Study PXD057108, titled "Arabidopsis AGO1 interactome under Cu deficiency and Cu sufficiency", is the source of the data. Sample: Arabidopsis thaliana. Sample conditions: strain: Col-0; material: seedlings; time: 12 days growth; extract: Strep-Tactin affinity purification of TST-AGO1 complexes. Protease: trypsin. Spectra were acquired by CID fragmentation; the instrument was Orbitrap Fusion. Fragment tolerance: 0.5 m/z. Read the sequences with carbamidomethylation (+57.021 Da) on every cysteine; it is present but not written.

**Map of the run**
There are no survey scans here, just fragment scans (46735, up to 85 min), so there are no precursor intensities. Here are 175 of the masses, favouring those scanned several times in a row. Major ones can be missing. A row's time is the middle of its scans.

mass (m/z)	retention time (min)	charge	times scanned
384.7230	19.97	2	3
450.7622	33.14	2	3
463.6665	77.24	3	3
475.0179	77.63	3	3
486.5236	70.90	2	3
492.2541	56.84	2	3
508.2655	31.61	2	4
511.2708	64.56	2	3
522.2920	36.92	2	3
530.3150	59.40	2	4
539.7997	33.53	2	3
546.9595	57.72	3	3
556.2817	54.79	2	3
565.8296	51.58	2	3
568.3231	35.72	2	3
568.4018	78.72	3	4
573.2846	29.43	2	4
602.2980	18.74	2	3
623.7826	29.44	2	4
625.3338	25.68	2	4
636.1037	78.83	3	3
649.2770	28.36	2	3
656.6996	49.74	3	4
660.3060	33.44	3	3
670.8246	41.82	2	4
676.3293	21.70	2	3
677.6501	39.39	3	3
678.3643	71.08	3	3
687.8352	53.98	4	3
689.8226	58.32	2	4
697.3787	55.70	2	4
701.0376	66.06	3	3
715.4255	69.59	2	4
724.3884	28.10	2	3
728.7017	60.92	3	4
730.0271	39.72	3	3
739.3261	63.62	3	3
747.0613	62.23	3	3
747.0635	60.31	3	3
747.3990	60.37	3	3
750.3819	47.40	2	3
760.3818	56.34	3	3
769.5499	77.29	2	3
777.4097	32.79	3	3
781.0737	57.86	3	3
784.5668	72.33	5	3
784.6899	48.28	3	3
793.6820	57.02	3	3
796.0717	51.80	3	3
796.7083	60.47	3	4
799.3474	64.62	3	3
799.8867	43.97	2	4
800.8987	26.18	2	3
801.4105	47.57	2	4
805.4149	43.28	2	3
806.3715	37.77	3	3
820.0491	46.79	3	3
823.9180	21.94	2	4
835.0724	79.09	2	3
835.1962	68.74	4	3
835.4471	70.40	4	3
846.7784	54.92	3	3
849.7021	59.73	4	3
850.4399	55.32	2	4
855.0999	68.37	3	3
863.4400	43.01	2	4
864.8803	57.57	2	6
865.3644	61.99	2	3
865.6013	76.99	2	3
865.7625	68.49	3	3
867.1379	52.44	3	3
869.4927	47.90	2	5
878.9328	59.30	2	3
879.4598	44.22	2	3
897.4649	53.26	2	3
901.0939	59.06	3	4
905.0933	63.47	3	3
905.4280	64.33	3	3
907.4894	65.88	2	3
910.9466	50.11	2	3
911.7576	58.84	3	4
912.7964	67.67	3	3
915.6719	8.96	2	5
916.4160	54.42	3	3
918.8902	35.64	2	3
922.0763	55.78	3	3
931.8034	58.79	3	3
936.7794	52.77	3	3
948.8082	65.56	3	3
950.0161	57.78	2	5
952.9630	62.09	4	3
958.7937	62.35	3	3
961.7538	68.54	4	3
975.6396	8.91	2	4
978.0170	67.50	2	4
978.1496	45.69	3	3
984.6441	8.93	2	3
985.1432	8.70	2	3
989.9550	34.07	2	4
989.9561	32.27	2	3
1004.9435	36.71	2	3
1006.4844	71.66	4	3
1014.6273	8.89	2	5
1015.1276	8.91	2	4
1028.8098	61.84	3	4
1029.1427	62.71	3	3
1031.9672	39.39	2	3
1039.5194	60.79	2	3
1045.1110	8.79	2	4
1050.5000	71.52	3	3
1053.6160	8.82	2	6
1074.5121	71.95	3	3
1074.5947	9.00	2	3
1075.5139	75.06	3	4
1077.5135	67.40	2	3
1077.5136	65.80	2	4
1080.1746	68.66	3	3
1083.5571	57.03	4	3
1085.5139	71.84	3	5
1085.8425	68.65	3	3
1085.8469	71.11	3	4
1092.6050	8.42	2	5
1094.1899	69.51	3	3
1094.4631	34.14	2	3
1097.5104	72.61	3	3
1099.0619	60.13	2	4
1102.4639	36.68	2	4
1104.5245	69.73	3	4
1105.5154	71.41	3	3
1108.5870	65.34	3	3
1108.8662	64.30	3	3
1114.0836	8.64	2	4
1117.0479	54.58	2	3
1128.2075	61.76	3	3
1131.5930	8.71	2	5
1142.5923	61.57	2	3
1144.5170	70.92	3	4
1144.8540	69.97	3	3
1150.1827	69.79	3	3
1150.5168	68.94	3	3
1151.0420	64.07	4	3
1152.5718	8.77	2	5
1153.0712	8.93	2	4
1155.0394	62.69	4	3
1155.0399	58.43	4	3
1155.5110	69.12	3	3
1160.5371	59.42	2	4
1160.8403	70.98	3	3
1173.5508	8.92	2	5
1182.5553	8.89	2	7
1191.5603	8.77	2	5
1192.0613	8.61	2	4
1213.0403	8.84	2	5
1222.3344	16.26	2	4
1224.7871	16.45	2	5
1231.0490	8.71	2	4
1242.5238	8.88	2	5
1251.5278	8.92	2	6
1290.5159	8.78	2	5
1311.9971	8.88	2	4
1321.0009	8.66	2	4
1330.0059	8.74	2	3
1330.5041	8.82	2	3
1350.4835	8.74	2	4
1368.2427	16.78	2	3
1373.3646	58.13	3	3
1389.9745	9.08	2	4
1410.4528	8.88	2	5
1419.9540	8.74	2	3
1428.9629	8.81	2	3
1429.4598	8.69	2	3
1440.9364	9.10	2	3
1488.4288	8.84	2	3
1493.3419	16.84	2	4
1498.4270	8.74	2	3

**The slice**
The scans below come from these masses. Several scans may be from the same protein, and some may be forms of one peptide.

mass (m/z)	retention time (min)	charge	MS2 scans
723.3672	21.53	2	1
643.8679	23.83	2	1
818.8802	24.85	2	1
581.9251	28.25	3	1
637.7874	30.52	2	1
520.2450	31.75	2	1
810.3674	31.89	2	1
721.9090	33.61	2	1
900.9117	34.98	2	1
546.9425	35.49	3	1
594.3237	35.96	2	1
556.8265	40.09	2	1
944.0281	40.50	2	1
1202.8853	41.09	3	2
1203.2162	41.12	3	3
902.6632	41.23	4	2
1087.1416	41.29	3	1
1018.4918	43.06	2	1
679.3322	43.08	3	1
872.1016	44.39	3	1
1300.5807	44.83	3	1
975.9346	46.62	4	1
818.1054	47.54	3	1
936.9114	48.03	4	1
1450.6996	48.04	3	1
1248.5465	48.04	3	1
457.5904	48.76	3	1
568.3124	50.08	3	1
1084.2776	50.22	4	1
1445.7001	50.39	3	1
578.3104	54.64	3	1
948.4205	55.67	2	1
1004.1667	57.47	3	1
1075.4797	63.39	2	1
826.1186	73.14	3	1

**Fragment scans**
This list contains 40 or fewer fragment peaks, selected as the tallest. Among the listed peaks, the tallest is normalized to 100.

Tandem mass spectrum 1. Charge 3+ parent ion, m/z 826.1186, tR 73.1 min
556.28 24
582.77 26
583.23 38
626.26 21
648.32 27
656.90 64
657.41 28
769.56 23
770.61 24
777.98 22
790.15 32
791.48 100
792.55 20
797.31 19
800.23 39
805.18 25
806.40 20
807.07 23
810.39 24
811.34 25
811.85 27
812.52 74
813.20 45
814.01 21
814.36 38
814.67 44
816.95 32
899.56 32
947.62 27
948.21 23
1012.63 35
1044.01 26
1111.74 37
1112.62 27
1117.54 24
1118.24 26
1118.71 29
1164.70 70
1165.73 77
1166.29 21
Sequence: KIVQSLTEIVNSPEAEIYAMLK
Match confidence: 99%
Identified fragments:
- b21^2, 1165.73
- y10, 1164.70
- b12^2, 656.90
- b10, 1111.74
- b9, 1012.63
- b8, 899.56
- b10 isotope, 1112.62
- y20^2, 1118.24
- b19^2, 1044.01
- b7, 770.61
- b5 or b10^2, 556.28
- y11^2, 626.26

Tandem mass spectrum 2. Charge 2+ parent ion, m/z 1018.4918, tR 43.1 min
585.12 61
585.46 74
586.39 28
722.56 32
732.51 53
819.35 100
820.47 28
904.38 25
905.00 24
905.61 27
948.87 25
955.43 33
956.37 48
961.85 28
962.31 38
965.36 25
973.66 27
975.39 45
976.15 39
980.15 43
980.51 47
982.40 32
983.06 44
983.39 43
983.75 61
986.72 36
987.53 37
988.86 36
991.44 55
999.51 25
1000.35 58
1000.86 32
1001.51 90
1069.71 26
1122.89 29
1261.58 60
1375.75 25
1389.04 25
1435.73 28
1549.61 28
Sequence: TSNNASSLGGQSISM(ox)PEALR
Match confidence: 60%
Identified fragments:
- y7, 819.35
- y5, 585.46
- y12, 1261.58
- y6, 732.51
- y7 isotope, 820.47
- y5 isotope, 586.39
- b11-H2O, 999.51

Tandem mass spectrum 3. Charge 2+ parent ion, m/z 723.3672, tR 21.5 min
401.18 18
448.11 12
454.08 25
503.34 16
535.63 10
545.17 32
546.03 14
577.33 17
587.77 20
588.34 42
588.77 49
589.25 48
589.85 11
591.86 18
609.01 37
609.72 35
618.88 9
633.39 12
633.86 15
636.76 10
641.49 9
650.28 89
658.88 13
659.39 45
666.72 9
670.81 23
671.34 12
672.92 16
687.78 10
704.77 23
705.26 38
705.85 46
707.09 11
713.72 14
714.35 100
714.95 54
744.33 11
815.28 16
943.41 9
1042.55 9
Sequence: ERAEEEAKVAADK
Match confidence: 99%
Identified fragments:
- parent-H2O^2, 714.35
- y10^2, 545.17
- b7, 815.28
- y5, 503.34
- y12^2, 658.88
- b6, 744.33
- b9, 1042.55
- b8, 943.41

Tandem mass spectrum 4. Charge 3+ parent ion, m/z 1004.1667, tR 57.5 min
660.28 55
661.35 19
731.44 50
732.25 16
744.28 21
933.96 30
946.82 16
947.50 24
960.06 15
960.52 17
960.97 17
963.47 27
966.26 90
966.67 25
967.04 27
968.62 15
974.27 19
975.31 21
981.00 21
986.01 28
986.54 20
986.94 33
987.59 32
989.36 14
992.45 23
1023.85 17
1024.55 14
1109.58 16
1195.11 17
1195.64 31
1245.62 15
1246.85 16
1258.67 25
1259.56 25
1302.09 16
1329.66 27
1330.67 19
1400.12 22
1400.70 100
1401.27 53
Sequence: LPPVTLGDGISSSQSASGHQTAWFGAPGQR via the M+1 peak
Match confidence: 45%
Could also be: LPPVTLGDGISSSQSASGHQ(deam)TAWFGAPGQR, probability 5%; LPPVTLGDGISSSQ(deam)SASGHQTAWFGAPGQR, probability 5%
Deamidation and a 13C precursor both add about 1 Da.
Identified fragments under the best match:
- y29^3, 966.26
- b7-H2O, 660.28
- y28^3, 933.96
- b10, 963.47
- y28^2, 1400.12
- b7-H2O isotope, 661.35
- b20^2, 960.97
- y24^2, 1195.11
- y20^2, 1023.85
- y26^2, 1302.09
- y9, 989.36

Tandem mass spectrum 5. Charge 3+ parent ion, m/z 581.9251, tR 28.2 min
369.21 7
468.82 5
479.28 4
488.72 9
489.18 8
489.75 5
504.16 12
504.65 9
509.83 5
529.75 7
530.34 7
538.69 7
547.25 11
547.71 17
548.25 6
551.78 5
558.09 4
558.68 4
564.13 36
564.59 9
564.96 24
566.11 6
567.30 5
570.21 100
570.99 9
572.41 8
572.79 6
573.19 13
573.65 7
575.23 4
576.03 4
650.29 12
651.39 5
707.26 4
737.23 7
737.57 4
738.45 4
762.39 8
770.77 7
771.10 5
Sequence: SGSTHFSSTDSGNFQGK
Match confidence: 90%
Identified fragments:
- y11^2, 564.13
- b11^2, 547.71
- y6, 650.29
- b10^2, 504.16
- y7, 737.23
- y6 isotope, 651.39
- y4, 479.28

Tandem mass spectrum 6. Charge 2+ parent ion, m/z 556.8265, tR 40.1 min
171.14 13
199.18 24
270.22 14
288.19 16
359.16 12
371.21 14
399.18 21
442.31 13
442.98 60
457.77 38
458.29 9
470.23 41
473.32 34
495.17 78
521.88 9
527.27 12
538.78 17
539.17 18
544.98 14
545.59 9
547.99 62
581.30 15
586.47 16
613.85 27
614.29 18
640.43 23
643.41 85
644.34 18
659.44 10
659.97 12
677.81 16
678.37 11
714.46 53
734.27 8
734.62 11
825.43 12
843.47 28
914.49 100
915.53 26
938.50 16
Sequence: VVAEAGINAIR
Match confidence: 99%
Identified fragments:
- y9, 914.49
- y6, 643.41
- parent-H2O^2, 547.99
- y7, 714.46
- b5, 470.23
- y9^2, 457.77
- y4, 473.32
- y8, 843.47
- y9 isotope, 915.53
- b2, 199.18
- b7, 640.43
- b4, 399.18
- y6 isotope, 644.34
- y2, 288.19
- b10, 938.50
- y5, 586.47
- a4, 371.21
- b3, 270.22
- a2, 171.14
- a5, 442.31
- b9, 825.43
- y3, 359.16
- b6, 527.27

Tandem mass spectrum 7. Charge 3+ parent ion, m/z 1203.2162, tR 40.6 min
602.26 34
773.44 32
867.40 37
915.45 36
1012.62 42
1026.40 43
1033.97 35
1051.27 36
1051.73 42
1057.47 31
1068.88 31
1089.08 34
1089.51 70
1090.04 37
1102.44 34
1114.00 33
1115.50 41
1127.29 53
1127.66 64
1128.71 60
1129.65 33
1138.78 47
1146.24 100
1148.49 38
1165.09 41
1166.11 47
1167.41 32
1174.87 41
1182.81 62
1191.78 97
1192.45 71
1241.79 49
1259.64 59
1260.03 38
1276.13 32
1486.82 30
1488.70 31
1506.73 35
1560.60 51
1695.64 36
Sequence: EVLKQENSEGAQEHQYTFTQSEQGYAYENAK via the M+1 peak
Match confidence: 50%
Could also be: EVLKQENSEGAQEHQ(deam)YTFTQSEQGYAYENAK, probability 5%
Identified fragments under the best match:
- y28^3, 1089.51
- y11, 1259.64
- y29^3, 1127.29
- b20^2, 1174.87
- b29^2, 1695.64
- y8, 915.45
- b9, 1057.47
- y13, 1488.70

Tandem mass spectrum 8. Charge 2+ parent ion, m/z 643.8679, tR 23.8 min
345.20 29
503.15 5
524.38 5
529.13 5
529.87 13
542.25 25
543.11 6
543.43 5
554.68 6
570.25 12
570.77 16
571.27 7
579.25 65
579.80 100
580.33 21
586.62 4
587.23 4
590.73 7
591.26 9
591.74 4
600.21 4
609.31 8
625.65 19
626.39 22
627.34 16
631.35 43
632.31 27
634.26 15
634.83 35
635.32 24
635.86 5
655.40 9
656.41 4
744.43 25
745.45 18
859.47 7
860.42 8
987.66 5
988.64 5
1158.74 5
Sequence: KGIQDIPSGSRK via the M+1 peak
Match confidence: 99%
Identified fragments:
- y11^2, 579.80
- y6, 631.35
- parent-H2O^2, 634.83
- y7, 744.43
- b5, 542.25
- parent-NH3^2, 635.32
- b11^2 or y11-H2O^2, 570.25
- b6, 655.40
- y8, 859.47
- b5 isotope, 543.11
- b5-H2O, 524.38
- y9, 987.66
- b6 isotope, 656.41

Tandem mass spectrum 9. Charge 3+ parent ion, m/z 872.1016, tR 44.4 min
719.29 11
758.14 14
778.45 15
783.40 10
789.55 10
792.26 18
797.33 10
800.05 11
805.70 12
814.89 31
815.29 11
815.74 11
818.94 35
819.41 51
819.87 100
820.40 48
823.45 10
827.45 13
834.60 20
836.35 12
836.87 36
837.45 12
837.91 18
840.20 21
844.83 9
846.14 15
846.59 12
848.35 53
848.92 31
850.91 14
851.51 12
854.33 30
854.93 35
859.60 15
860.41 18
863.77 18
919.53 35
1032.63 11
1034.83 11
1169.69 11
Sequence: GDQYLKDRLENIHIAESGPSESR
Match confidence: 90%
Identified fragments:
- y15^2, 819.87
- y8, 848.35
- y9, 919.53
- b14^2, 848.92
- y21^3, 814.89
- y7, 719.29
- y11, 1169.69
- y10, 1032.63

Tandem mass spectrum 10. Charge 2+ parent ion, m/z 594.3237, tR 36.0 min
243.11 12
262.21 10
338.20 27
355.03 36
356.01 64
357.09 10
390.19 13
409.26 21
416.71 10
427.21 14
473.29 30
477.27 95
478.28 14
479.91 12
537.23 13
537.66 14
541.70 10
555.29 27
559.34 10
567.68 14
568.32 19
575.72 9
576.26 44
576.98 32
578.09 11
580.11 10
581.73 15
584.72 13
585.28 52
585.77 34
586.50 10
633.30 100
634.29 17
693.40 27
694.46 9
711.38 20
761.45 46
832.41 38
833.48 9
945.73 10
Sequence: ELLAQGVSQSR
Match confidence: 99%
Identified fragments:
- y6, 633.30
- y4, 477.27
- parent-H2O^2, 585.28
- y7, 761.45
- y5, 576.26
- y8, 832.41
- y9^2, 473.29
- b5, 555.29
- b7-H2O, 693.40
- b3-H2O, 338.20
- b4-H2O, 409.26
- b7, 711.38
- y6 isotope, 634.29
- b4, 427.21
- y4 isotope, 478.28
- y3, 390.19
- b5-H2O, 537.23
- b2, 243.11
- y8^2, 416.71
- y2, 262.21
- b7-H2O isotope, 694.46
- y8 isotope, 833.48

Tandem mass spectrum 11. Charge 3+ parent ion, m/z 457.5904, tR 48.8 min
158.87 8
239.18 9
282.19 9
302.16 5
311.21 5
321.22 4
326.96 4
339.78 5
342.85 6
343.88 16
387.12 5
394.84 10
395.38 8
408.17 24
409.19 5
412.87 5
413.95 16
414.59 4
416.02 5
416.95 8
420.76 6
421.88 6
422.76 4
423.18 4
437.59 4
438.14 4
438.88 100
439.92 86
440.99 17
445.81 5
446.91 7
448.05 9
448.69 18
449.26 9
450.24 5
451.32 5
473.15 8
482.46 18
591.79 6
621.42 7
Sequence: LPPVTLGDGISSSK
Match confidence: 90%
Identified fragments:
- y4, 408.17
- b10^2, 482.46
- b6, 621.42
- y4 isotope, 409.19
- y3, 321.22

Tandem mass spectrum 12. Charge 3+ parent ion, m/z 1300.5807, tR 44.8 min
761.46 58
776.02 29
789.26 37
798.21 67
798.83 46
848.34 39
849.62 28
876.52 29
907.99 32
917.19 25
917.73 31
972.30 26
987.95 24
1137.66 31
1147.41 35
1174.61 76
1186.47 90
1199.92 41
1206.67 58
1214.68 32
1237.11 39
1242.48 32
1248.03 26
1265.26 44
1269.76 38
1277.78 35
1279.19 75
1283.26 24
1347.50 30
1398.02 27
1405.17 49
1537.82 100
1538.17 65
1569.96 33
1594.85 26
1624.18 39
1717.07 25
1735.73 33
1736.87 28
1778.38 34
Sequence: NTEFYGDEHLGSTTNGNMVHTPATGNYDDSLETRR
Match confidence: 90%
Identified fragments:
- y21^2, 1174.61
- b10, 1206.67
- y6, 761.46
- y32^2, 1778.38
- b29^2, 1569.96
- y25^2, 1347.50
- y7, 876.52
- y14 or y29^2, 1594.85
- y16^2, 917.19

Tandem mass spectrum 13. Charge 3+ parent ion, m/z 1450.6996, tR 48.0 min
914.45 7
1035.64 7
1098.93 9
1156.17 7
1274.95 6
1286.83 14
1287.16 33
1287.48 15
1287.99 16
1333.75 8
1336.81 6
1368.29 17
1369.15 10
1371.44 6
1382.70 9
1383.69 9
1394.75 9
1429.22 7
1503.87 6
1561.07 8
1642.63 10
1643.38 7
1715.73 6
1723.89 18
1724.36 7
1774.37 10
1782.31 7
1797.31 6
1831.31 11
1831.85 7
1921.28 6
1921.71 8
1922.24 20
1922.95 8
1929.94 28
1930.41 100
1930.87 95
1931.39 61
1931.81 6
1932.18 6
Sequence: TM(ox)SGVPTNTYYNLQAQQQLQLQHQQQQQQAQQAAGGYR
Match confidence: 60%
Identified fragments:
- y33^2, 1930.41
- y33^3, 1287.16
- y36^3, 1368.29
- y31^2, 1831.31
- b28-H2O^2 or b28-NH3^2, 1642.63
- y24^2, 1382.70
- y19^2, 1098.93

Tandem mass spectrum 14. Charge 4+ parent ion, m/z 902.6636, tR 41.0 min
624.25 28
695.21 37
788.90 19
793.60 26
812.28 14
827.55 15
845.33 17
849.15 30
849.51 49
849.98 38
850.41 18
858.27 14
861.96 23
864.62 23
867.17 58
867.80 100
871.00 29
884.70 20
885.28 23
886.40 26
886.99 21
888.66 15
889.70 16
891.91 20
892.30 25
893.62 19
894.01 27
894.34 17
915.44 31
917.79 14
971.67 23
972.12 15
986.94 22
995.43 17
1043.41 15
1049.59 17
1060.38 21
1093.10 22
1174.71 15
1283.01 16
Sequence: EVLKQENSEGAQEHQYTFTQSEQGYAYENAK via the M+1 peak
Match confidence: 75%
Identified fragments:
- y6, 695.21
- y8, 915.44
- y5, 624.25
- y23^3, 894.01
- b25^3, 971.67
- b17^2, 986.94
- b18^2, 1060.38
- b27^3, 1049.59
- b22^2, 1283.01
- b20^2, 1174.71
- y9, 1043.41
- y7, 858.27

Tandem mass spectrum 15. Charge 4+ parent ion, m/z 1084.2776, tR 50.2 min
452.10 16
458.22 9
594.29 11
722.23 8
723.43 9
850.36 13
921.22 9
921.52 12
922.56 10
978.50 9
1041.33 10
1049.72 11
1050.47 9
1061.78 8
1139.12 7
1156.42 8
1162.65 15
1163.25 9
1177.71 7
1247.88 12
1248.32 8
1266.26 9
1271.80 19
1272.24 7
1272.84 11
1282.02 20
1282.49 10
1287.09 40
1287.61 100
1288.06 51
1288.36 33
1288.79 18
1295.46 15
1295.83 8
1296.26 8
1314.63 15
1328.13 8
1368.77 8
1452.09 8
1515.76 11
Sequence: TMSGVPTNTYYNLQAQQQLQLQHQQQQQQAQQAAGGYR
Match confidence: 60%
Identified fragments:
- y12-H2O, 1287.61
- y33^3, 1287.09
- y4, 452.10
- y8, 850.36
- y9, 921.52
- y6, 594.29
- y10, 1049.72
- b5-H2O, 458.22
- y7, 722.23
- y11, 1177.71

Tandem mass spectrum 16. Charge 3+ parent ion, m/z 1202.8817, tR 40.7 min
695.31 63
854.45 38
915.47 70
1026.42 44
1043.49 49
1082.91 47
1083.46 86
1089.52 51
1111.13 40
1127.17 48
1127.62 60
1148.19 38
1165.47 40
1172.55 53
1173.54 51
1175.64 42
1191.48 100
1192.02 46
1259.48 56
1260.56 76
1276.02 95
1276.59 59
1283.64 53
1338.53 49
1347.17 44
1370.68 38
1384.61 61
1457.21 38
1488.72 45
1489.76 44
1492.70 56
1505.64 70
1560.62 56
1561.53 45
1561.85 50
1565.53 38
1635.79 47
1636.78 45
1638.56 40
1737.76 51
Sequence: EVLKQENSEGAQEHQYTFTQSEQGYAYENAK
Match confidence: 90%
Identified fragments:
- y22^2, 1276.02
- y18^2, 1083.46
- y8, 915.47
- y26^2, 1505.64
- y6, 695.31
- y11, 1259.48
- y10, 1172.55
- y9, 1043.49
- y29^3, 1127.17
- y14, 1635.79
- y13, 1488.72
- y14 isotope, 1636.78
- y13 isotope, 1489.76
- b28^2, 1638.56
- b15^2, 854.45

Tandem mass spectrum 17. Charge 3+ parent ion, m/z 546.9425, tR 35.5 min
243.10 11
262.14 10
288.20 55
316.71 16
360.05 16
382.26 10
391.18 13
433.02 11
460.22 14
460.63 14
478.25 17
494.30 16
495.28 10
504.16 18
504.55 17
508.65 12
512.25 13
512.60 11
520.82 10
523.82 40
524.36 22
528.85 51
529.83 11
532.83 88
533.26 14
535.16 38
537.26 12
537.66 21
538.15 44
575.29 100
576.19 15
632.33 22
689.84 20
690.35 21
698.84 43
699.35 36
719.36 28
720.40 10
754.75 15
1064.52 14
Sequence: LENIHIAESGPSESR
Match confidence: 98%
Identified fragments:
- y5, 575.29
- b10^2, 532.83
- y5^2, 288.20
- y13^2, 698.84
- b10-H2O^2, 523.82
- y7, 719.36
- y6, 632.33
- b9^2, 504.16
- y4, 478.25
- y6^2, 316.71
- y7^2, 360.05
- y5 isotope, 576.19
- y9^2 or y4-H2O, 460.22
- b10, 1064.52
- y3, 391.18
- b2, 243.10
- y2, 262.14

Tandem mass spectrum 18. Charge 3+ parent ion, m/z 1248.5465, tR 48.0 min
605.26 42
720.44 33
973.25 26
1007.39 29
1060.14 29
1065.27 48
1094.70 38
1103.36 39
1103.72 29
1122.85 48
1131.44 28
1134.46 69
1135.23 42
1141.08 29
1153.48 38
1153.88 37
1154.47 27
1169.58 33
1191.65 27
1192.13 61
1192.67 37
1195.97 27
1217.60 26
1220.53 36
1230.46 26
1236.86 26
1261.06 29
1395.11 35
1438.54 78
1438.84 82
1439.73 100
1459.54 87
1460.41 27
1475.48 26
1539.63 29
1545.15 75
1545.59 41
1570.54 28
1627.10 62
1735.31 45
Sequence: NTEFYGDEHLGSTTNGNMVHTPATGNYDDSLETR
Match confidence: 90%
Identified fragments:
- y27^2, 1459.54
- y13, 1438.84
- y29^2, 1545.15
- y30^2, 1627.10
- y5, 605.26
- b20^2, 1103.36
- b21^2, 1153.48
- y26^2, 1395.11
- y6, 720.44
- y10, 1169.58
- y14, 1539.63
- b29^2, 1570.54
- y27^3, 973.25

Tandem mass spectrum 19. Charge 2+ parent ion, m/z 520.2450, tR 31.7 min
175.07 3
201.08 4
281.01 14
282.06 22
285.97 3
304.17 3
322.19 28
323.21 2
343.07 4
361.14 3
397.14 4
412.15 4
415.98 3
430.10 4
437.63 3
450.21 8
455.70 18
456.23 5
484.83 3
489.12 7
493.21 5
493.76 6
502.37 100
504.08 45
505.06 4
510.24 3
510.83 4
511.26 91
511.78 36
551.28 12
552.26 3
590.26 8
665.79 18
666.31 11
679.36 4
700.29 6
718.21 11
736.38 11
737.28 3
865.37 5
Sequence: (ac)-SSSGQTQFR
Match confidence: 99%
Identified fragments:
- parent-H2O^2, 511.26
- y2, 322.19
- y8^2, 455.70
- y4, 551.28
- b7, 718.21
- y6, 736.38
- b6, 590.26
- y3, 450.21
- b5, 489.12
- b7-H2O, 700.29
- b8, 865.37
- b4-H2O, 343.07
- y5, 679.36
- y4 isotope, 552.26
- b4, 361.14
- y6 isotope, 737.28
- y1, 175.07

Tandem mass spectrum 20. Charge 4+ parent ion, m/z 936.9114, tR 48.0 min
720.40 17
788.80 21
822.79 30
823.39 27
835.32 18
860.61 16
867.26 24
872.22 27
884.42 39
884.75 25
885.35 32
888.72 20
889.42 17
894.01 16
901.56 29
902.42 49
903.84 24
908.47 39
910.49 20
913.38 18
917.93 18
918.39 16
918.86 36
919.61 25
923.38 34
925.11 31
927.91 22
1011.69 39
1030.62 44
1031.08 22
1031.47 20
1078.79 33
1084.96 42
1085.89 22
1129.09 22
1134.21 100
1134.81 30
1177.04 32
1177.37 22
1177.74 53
Sequence: NTEFYGDEHLGSTTNGNMVHTPATGNYDDSLETR via the M+1 peak
Match confidence: 80%
Could also be: NTEFYGDEHLGSTTN(deam)GNMVHTPATGNYDDSLETR, probability 5%
Deamidation and a 13C precursor both add about 1 Da.
Identified fragments under the best match:
- y31^3, 1134.21
- y29^3 or y19-H2O^2, 1030.62
- y30^3, 1084.96
- y25^3, 884.42
- y32^3, 1177.04
- b17^2, 919.61
- y7, 835.32
- y6, 720.40

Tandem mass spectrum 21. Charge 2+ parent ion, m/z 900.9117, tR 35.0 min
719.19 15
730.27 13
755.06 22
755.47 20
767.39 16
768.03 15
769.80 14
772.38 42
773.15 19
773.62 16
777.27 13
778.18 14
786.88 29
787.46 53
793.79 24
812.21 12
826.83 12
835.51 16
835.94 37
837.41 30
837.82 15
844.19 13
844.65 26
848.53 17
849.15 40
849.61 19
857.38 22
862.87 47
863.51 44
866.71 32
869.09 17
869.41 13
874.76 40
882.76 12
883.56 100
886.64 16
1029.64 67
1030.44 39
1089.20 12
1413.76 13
Sequence: DGAGSQAGQPSNQSQQQL
Match confidence: 30%
Identified fragments:
- y9, 1029.64
- b9, 772.38
- b9-NH3, 755.47
- y13 or b15, 1413.76
- b10, 869.41

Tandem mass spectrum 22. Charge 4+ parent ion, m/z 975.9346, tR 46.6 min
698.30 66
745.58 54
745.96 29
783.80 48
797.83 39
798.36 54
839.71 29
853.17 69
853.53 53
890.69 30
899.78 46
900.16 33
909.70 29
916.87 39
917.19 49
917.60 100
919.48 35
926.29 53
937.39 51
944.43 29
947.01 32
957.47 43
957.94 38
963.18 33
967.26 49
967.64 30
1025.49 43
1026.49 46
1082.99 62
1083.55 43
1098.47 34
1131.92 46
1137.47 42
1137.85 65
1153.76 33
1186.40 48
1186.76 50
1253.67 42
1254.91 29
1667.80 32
Sequence: NTEFYGDEHLGSTTN(deam)GNMVHTPATGNYDDSLETRR
Match confidence: 35%
Could also be: NTEFYGDEHLGSTTNGNMVHTPATGN(deam)YDDSLETRR, probability 15%; NTEFYGDEHLGSTTNGNMVHTPATGNYDDSLETRR via the M+1 peak, probability 15%; NTEFYGDEHLGSTTNGN(deam)MVHTPATGNYDDSLETRR, probability 5%
Identified fragments under the best match:
- y30^3, 1082.99
- y20^3, 745.58
- y32^3, 1186.40
- y21^3, 783.80
- b15, 1667.80

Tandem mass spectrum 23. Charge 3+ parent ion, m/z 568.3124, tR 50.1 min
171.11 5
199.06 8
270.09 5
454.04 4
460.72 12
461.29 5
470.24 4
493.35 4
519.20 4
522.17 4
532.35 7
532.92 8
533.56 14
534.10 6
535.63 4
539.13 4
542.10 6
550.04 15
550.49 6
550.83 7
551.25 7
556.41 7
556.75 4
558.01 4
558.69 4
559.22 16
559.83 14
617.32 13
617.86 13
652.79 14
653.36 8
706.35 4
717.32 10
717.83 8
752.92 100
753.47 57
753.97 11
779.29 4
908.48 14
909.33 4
Relative to scan 6, this peptide measures about 590.28 Da heavier. The peaks in common include scan 6's b2, b3 and b5. Shifted by that mass, divided by the ion's charge: that scan's y9^2 to 752.92 (y14^2 here).
Sequence: VVAEAGINAIREGFTR
Match confidence: 90%
Identified fragments:
- y14^2, 752.92
- y12^2, 652.79
- y11^2, 617.32
- b10-H2O^2, 460.72
- y13^2, 717.32
- b2, 199.06
- y9^2, 532.35
- a2, 171.11
- b3, 270.09
- b5, 470.24

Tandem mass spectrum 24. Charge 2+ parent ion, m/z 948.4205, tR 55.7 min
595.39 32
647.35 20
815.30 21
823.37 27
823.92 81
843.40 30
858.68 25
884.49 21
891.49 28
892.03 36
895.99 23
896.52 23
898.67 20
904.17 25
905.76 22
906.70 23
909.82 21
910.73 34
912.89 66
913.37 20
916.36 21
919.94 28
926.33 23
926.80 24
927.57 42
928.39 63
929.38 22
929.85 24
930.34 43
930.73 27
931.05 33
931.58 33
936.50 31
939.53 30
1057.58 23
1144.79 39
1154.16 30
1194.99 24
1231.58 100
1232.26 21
Sequence: LYDSSVSSEGFEFDASR
Match confidence: 90%
Identified fragments:
- y11, 1231.58
- y8, 928.39
- y10, 1144.79
- y16^2, 892.03
- y5, 595.39
- parent-H2O^2, 939.53
- y9, 1057.58
- y8 isotope, 929.38
- b6-H2O, 647.35

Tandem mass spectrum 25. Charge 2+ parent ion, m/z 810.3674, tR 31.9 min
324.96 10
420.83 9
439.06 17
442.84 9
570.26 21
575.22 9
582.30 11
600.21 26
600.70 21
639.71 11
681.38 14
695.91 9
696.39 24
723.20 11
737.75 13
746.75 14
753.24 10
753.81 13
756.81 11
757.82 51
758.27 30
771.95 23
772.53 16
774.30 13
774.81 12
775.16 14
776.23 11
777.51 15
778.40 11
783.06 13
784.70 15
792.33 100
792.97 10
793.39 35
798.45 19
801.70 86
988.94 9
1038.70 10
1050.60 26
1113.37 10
Sequence: (pyro)-QNVNMGSEINHEHK
Match confidence: 90%
Identified fragments:
- parent-H2O^2, 801.70
- y9, 1050.60
- b7-H2O, 696.39
- b5, 570.26
- b4, 439.06
- y6, 777.51
- b3, 324.96

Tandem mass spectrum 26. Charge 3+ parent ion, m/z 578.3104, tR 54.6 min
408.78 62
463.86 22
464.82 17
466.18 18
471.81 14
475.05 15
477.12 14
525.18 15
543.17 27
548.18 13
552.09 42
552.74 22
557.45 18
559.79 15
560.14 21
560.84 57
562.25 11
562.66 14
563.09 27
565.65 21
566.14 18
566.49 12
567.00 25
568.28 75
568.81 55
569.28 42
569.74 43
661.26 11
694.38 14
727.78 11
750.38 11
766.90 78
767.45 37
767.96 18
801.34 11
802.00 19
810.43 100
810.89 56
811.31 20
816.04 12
Sequence: ISNNFLLDPKDLESK
Match confidence: 90%
Identified fragments:
- y14^2, 810.43
- y13^2, 766.90
- y7^2, 408.78
- y8^2, 466.18
- b13^2, 750.38

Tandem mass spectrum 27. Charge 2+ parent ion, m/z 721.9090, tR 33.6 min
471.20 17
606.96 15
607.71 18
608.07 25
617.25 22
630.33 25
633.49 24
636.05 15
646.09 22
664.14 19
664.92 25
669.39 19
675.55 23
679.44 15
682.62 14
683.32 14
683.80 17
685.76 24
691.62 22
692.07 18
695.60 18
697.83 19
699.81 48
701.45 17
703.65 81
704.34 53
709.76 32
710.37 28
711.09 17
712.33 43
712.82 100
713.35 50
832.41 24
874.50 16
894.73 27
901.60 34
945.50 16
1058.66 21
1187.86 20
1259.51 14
Against scan 10, the neutral mass is about 255.17 Da heavier. Recurring here: that scan's y6 and y8. Shifted by that mass: scan 10's b4 to 682.62 (b6 here).
Sequence: VRELLAQGVSQSR
Match confidence: 99%
Identified fragments:
- parent-H2O^2, 712.82
- y6, 633.49
- y8, 832.41
- y10, 1058.66
- y11, 1187.86
- y9, 945.50
- b6, 682.62

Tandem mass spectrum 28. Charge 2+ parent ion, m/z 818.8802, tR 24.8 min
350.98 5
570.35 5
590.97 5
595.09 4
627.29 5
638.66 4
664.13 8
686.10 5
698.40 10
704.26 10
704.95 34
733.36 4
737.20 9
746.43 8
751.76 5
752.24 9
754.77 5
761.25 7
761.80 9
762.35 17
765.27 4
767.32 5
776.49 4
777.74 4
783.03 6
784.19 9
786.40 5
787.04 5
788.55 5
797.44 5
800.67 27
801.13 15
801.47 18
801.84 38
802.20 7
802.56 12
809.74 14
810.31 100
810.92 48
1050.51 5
Sequence: QNVNMGSEINHEHK
Match confidence: 90%
Identified fragments:
- parent-H2O^2, 810.31
- y5, 664.13
- b6-NH3, 627.29
- b5-NH3, 570.35
- y9, 1050.51

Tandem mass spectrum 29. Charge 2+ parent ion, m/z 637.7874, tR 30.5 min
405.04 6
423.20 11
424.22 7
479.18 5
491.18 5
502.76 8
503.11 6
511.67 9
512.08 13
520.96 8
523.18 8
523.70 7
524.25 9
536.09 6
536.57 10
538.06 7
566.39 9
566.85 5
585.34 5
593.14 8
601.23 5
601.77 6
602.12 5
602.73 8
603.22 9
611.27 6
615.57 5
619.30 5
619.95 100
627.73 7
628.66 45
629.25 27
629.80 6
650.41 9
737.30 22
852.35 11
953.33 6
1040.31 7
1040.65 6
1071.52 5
Against scan 5, the neutral mass is about 469.19 Da lighter. The peaks in common include that scan's y4, y6 and y7.
Sequence: FSSTDSGNFQGK
Match confidence: 99%
Identified fragments:
- parent-H2O^2, 628.66
- y7, 737.30
- y8, 852.35
- b4, 423.20
- y6, 650.41
- y10-H2O^2, 511.67
- y5, 593.14
- b5, 538.06
- y10, 1040.31
- y9, 953.33
- b4-H2O, 405.04
- b10, 1071.52
- y4, 479.18

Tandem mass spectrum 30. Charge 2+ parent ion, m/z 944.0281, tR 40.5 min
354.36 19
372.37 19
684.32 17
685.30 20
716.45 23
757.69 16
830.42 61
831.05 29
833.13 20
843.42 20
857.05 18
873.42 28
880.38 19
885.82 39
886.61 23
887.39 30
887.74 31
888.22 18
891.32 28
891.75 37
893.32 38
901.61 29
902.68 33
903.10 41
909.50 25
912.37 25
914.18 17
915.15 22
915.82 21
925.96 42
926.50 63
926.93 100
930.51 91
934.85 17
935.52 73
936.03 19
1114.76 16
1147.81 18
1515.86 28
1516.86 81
Sequence: KKDPGTIFVAGATGQAGIR
Match confidence: 90%
Identified fragments:
- y9, 830.42
- b8, 887.74
- y10, 901.61
- y16, 1515.86
- y7-NH3, 685.30
- b3-H2O, 354.36
- b3, 372.37
- y18^2, 880.38
- y12, 1147.81
- b18^2, 857.05
- parent-H2O^2, 934.85
- y7-H2O, 684.32
- b11, 1114.76

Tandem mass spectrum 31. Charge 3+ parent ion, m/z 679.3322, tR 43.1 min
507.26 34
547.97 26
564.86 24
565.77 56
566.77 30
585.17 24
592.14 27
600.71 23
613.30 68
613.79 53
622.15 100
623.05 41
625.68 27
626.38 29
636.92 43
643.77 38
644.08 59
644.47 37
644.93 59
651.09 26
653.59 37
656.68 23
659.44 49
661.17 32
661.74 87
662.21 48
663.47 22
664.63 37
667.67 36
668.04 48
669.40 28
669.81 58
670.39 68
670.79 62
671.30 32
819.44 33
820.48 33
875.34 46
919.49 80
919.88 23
Sequence: TSNNASSLGGQSISM(ox)PEALR
Match confidence: 60%
Identified fragments:
- b7, 662.21
- y7, 819.44
- y5, 585.17

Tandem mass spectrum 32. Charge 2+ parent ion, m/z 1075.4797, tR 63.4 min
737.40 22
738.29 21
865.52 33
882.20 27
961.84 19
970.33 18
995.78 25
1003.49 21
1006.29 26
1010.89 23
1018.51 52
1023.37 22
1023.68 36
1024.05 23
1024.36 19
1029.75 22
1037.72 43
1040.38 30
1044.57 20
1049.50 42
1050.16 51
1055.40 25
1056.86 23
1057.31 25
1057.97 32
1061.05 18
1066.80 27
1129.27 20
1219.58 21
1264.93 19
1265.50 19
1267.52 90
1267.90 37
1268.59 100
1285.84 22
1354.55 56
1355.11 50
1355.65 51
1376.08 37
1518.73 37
Sequence: ELDFQYSPFSAQQ(deam)SMQSR
Match confidence: 35%
Could also be: ELDFQYSPFSAQQSMQ(deam)SR, probability 30%
The peaks do not settle the modification site.
Identified fragments under the best match:
- y11, 1267.52
- y12, 1354.55
- y9, 1023.68
- y7, 865.52
- parent-H2O^2, 1066.80
- y6, 737.40
- b11, 1285.84

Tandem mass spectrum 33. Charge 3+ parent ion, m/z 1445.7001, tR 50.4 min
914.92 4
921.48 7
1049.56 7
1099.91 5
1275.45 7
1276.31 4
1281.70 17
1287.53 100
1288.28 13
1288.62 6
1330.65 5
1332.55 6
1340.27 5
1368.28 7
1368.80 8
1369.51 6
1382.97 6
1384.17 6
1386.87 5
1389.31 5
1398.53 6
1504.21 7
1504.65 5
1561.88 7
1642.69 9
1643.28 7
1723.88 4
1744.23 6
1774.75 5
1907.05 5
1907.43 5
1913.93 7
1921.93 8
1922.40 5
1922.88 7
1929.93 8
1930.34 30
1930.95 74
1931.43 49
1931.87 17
Sequence: TMSGVPTNTYYNLQAQQQLQLQHQQQQQQAQQAAGGYR via the M+1 peak
Match confidence: 25%
Identified fragments:
- y33^2, 1930.34
- b28^2, 1643.28
- y14, 1561.88
- y9, 921.48
- y10, 1049.56
- y36^3, 1368.28
- y24^2, 1382.97

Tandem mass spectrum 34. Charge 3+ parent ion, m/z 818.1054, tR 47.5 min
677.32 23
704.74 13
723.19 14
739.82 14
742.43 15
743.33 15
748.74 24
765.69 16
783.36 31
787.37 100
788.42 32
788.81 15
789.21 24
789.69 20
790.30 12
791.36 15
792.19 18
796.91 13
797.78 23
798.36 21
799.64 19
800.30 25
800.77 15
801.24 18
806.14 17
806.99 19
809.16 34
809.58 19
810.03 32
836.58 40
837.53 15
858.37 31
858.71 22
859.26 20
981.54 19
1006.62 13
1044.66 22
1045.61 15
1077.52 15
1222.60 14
Sequence: PSIEKPLAPSTSSLSVAPAESEVR
Match confidence: 85%
Identified fragments:
- y7, 787.37
- b8, 836.58
- y16^2, 809.16
- y7 isotope, 788.42
- y8, 858.37
- b15^2, 748.74
- y10, 1044.66
- b16^2, 798.36
- b7, 765.69
- b8 isotope, 837.53
- y10 isotope, 1045.61

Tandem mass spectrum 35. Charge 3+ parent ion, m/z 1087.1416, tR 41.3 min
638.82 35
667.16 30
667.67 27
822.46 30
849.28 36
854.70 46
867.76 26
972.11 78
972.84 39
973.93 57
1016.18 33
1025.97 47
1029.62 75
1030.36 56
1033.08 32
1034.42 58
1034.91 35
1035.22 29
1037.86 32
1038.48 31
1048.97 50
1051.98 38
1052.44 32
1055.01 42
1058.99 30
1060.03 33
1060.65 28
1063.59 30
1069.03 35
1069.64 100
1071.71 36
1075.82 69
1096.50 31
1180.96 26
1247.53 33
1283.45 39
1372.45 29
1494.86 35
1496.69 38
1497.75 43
Sequence: QAQQQQHYGSHGYPNYYQ(deam)SQTEMSLER
Match confidence: 20%
Could also be: QAQQQQHYGSHGYPNYYQSQ(deam)TEMSLER, probability 15%
The peaks do not settle the modification site.
Identified fragments under the best match:
- b17^2, 1025.97
- b7, 849.28
- y17^2, 1052.44
- y11, 1372.45

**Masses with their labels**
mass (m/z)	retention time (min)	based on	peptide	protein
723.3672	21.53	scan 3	ERAEEEAKVAADK	PTAC16
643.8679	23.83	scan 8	KGIQDIPSGSRK via the M+1 peak	GBF-interacting protein 1 N-terminal domain-containing protein (A0A178WAI2)
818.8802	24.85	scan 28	QNVNMGSEINHEHK	GBF-interacting protein 1 N-terminal domain-containing protein (A0A178WAI2)
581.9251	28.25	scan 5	SGSTHFSSTDSGNFQGK	GBF-interacting protein 1 N-terminal domain-containing protein (A0A178WAI2)
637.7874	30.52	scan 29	FSSTDSGNFQGK	GBF-interacting protein 1 N-terminal domain-containing protein (A0A178WAI2)
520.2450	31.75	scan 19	(ac)-SSSGQTQFR	PTB
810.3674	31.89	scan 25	(pyro)-QNVNMGSEINHEHK	GBF-interacting protein 1 N-terminal domain-containing protein (A0A178WAI2)
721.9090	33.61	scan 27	VRELLAQGVSQSR	TIF3C1
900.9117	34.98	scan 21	DGAGSQAGQPSNQSQQQL (only a guess)	GBF-interacting protein 1 N-terminal domain-containing protein (A0A178WAI2), if the peptide is right
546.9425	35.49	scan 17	LENIHIAESGPSESR	GBF-interacting protein 1 N-terminal domain-containing protein (A0A178WAI2)
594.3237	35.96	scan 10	ELLAQGVSQSR	TIF3C1
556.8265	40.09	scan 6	VVAEAGINAIR	PAT
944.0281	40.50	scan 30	KKDPGTIFVAGATGQAGIR	PTAC16
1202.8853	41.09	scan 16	EVLKQENSEGAQEHQYTFTQSEQGYAYENAK	GBF-interacting protein 1 N-terminal domain-containing protein (A0A178WAI2)
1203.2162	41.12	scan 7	EVLKQENSEGAQEHQYTFTQSEQGYAYENAK via the M+1 peak (only a guess)	GBF-interacting protein 1 N-terminal domain-containing protein (A0A178WAI2), if the peptide is right
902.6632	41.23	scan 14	EVLKQENSEGAQEHQYTFTQSEQGYAYENAK via the M+1 peak (uncertain)	GBF-interacting protein 1 N-terminal domain-containing protein (A0A178WAI2), if the peptide is right
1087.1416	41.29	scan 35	QAQQQQHYGSHGYPNYYQ(deam)SQTEMSLER (only a guess)	GBF-interacting protein 1 N-terminal domain-containing protein (A0A178WAI2), if the peptide is right
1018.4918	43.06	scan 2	TSNNASSLGGQSISM(ox)PEALR (uncertain)	GBF-interacting protein 1 N-terminal domain-containing protein (A0A178WAI2), if the peptide is right
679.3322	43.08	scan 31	TSNNASSLGGQSISM(ox)PEALR (uncertain)	GBF-interacting protein 1 N-terminal domain-containing protein (A0A178WAI2), if the peptide is right
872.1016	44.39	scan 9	GDQYLKDRLENIHIAESGPSESR	GBF-interacting protein 1 N-terminal domain-containing protein (A0A178WAI2)
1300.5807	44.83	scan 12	NTEFYGDEHLGSTTNGNMVHTPATGNYDDSLETRR	GBF-interacting protein 1 N-terminal domain-containing protein (A0A178WAI2)
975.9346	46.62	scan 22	NTEFYGDEHLGSTTN(deam)GNMVHTPATGNYDDSLETRR (only a guess)	GBF-interacting protein 1 N-terminal domain-containing protein (A0A178WAI2), if the peptide is right
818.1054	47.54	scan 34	PSIEKPLAPSTSSLSVAPAESEVR	GBF-interacting protein 1 N-terminal domain-containing protein (A0A178WAI2)
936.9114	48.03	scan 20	NTEFYGDEHLGSTTNGNMVHTPATGNYDDSLETR via the M+1 peak (uncertain)	GBF-interacting protein 1 N-terminal domain-containing protein (A0A178WAI2)
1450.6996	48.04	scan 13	TM(ox)SGVPTNTYYNLQAQQQLQLQHQQQQQQAQQAAGGYR (uncertain)	GBF-interacting protein 1 N-terminal domain-containing protein (A0A178WAI2), if the peptide is right
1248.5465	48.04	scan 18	NTEFYGDEHLGSTTNGNMVHTPATGNYDDSLETR	GBF-interacting protein 1 N-terminal domain-containing protein (A0A178WAI2)
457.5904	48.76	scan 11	LPPVTLGDGISSSK	a variant or close relative of GBF-interacting protein 1 N-terminal domain-containing protein (A0A178WAI2)
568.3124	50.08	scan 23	VVAEAGINAIREGFTR	PAT
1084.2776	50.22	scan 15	TMSGVPTNTYYNLQAQQQLQLQHQQQQQQAQQAAGGYR (uncertain)	GBF-interacting protein 1 N-terminal domain-containing protein (A0A178WAI2), if the peptide is right
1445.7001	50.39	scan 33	TMSGVPTNTYYNLQAQQQLQLQHQQQQQQAQQAAGGYR via the M+1 peak (only a guess)	GBF-interacting protein 1 N-terminal domain-containing protein (A0A178WAI2), if the peptide is right
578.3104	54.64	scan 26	ISNNFLLDPKDLESK	PAT
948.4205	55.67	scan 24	LYDSSVSSEGFEFDASR	NUP58
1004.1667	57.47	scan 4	LPPVTLGDGISSSQSASGHQTAWFGAPGQR via the M+1 peak (only a guess)	GBF-interacting protein 1 N-terminal domain-containing protein (A0A178WAI2), if the peptide is right
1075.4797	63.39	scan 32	ELDFQYSPFSAQQ(deam)SMQSR (only a guess)	GBF-interacting protein 1 N-terminal domain-containing protein (A0A178WAI2), if the peptide is right
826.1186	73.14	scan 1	KIVQSLTEIVNSPEAEIYAMLK	GBF-interacting protein 1 N-terminal domain-containing protein (A0A178WAI2)

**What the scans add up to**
- Scans 1, 5, 8, 9, 11, 12, 16, 17, 18, 20, 25, 28, 29 and 34: 12 peptides of GBF-interacting protein 1 N-terminal domain-containing protein (At1g29370, A0A178WAI2) or of its close relatives. Scans 2, 4, 7, 13, 14, 15, 21, 22, 31, 32, 33 and 35 may belong here too.
- Scans 3 and 30: 2 peptides of Protein PLASTID TRANSCRIPTIONALLY ACTIVE 16, chloroplastic (PTAC16, Q9STF2). These scans cover residues 88-106 and 356-368 of its 510 residues.
- Scans 6, 23 and 26: 3 peptides of Bifunctional aspartate aminotransferase and glutamate/aspartate-prephenate aminotransferase (PAT, Q9SIE1). These scans cover residues 116-131 and 214-228 of its 475 residues.
- Scans 10 and 27: 2 peptides of Eukaryotic translation initiation factor 3 subunit C (TIF3C1, O49160). These scans cover residues 573-585 of its 900 residues.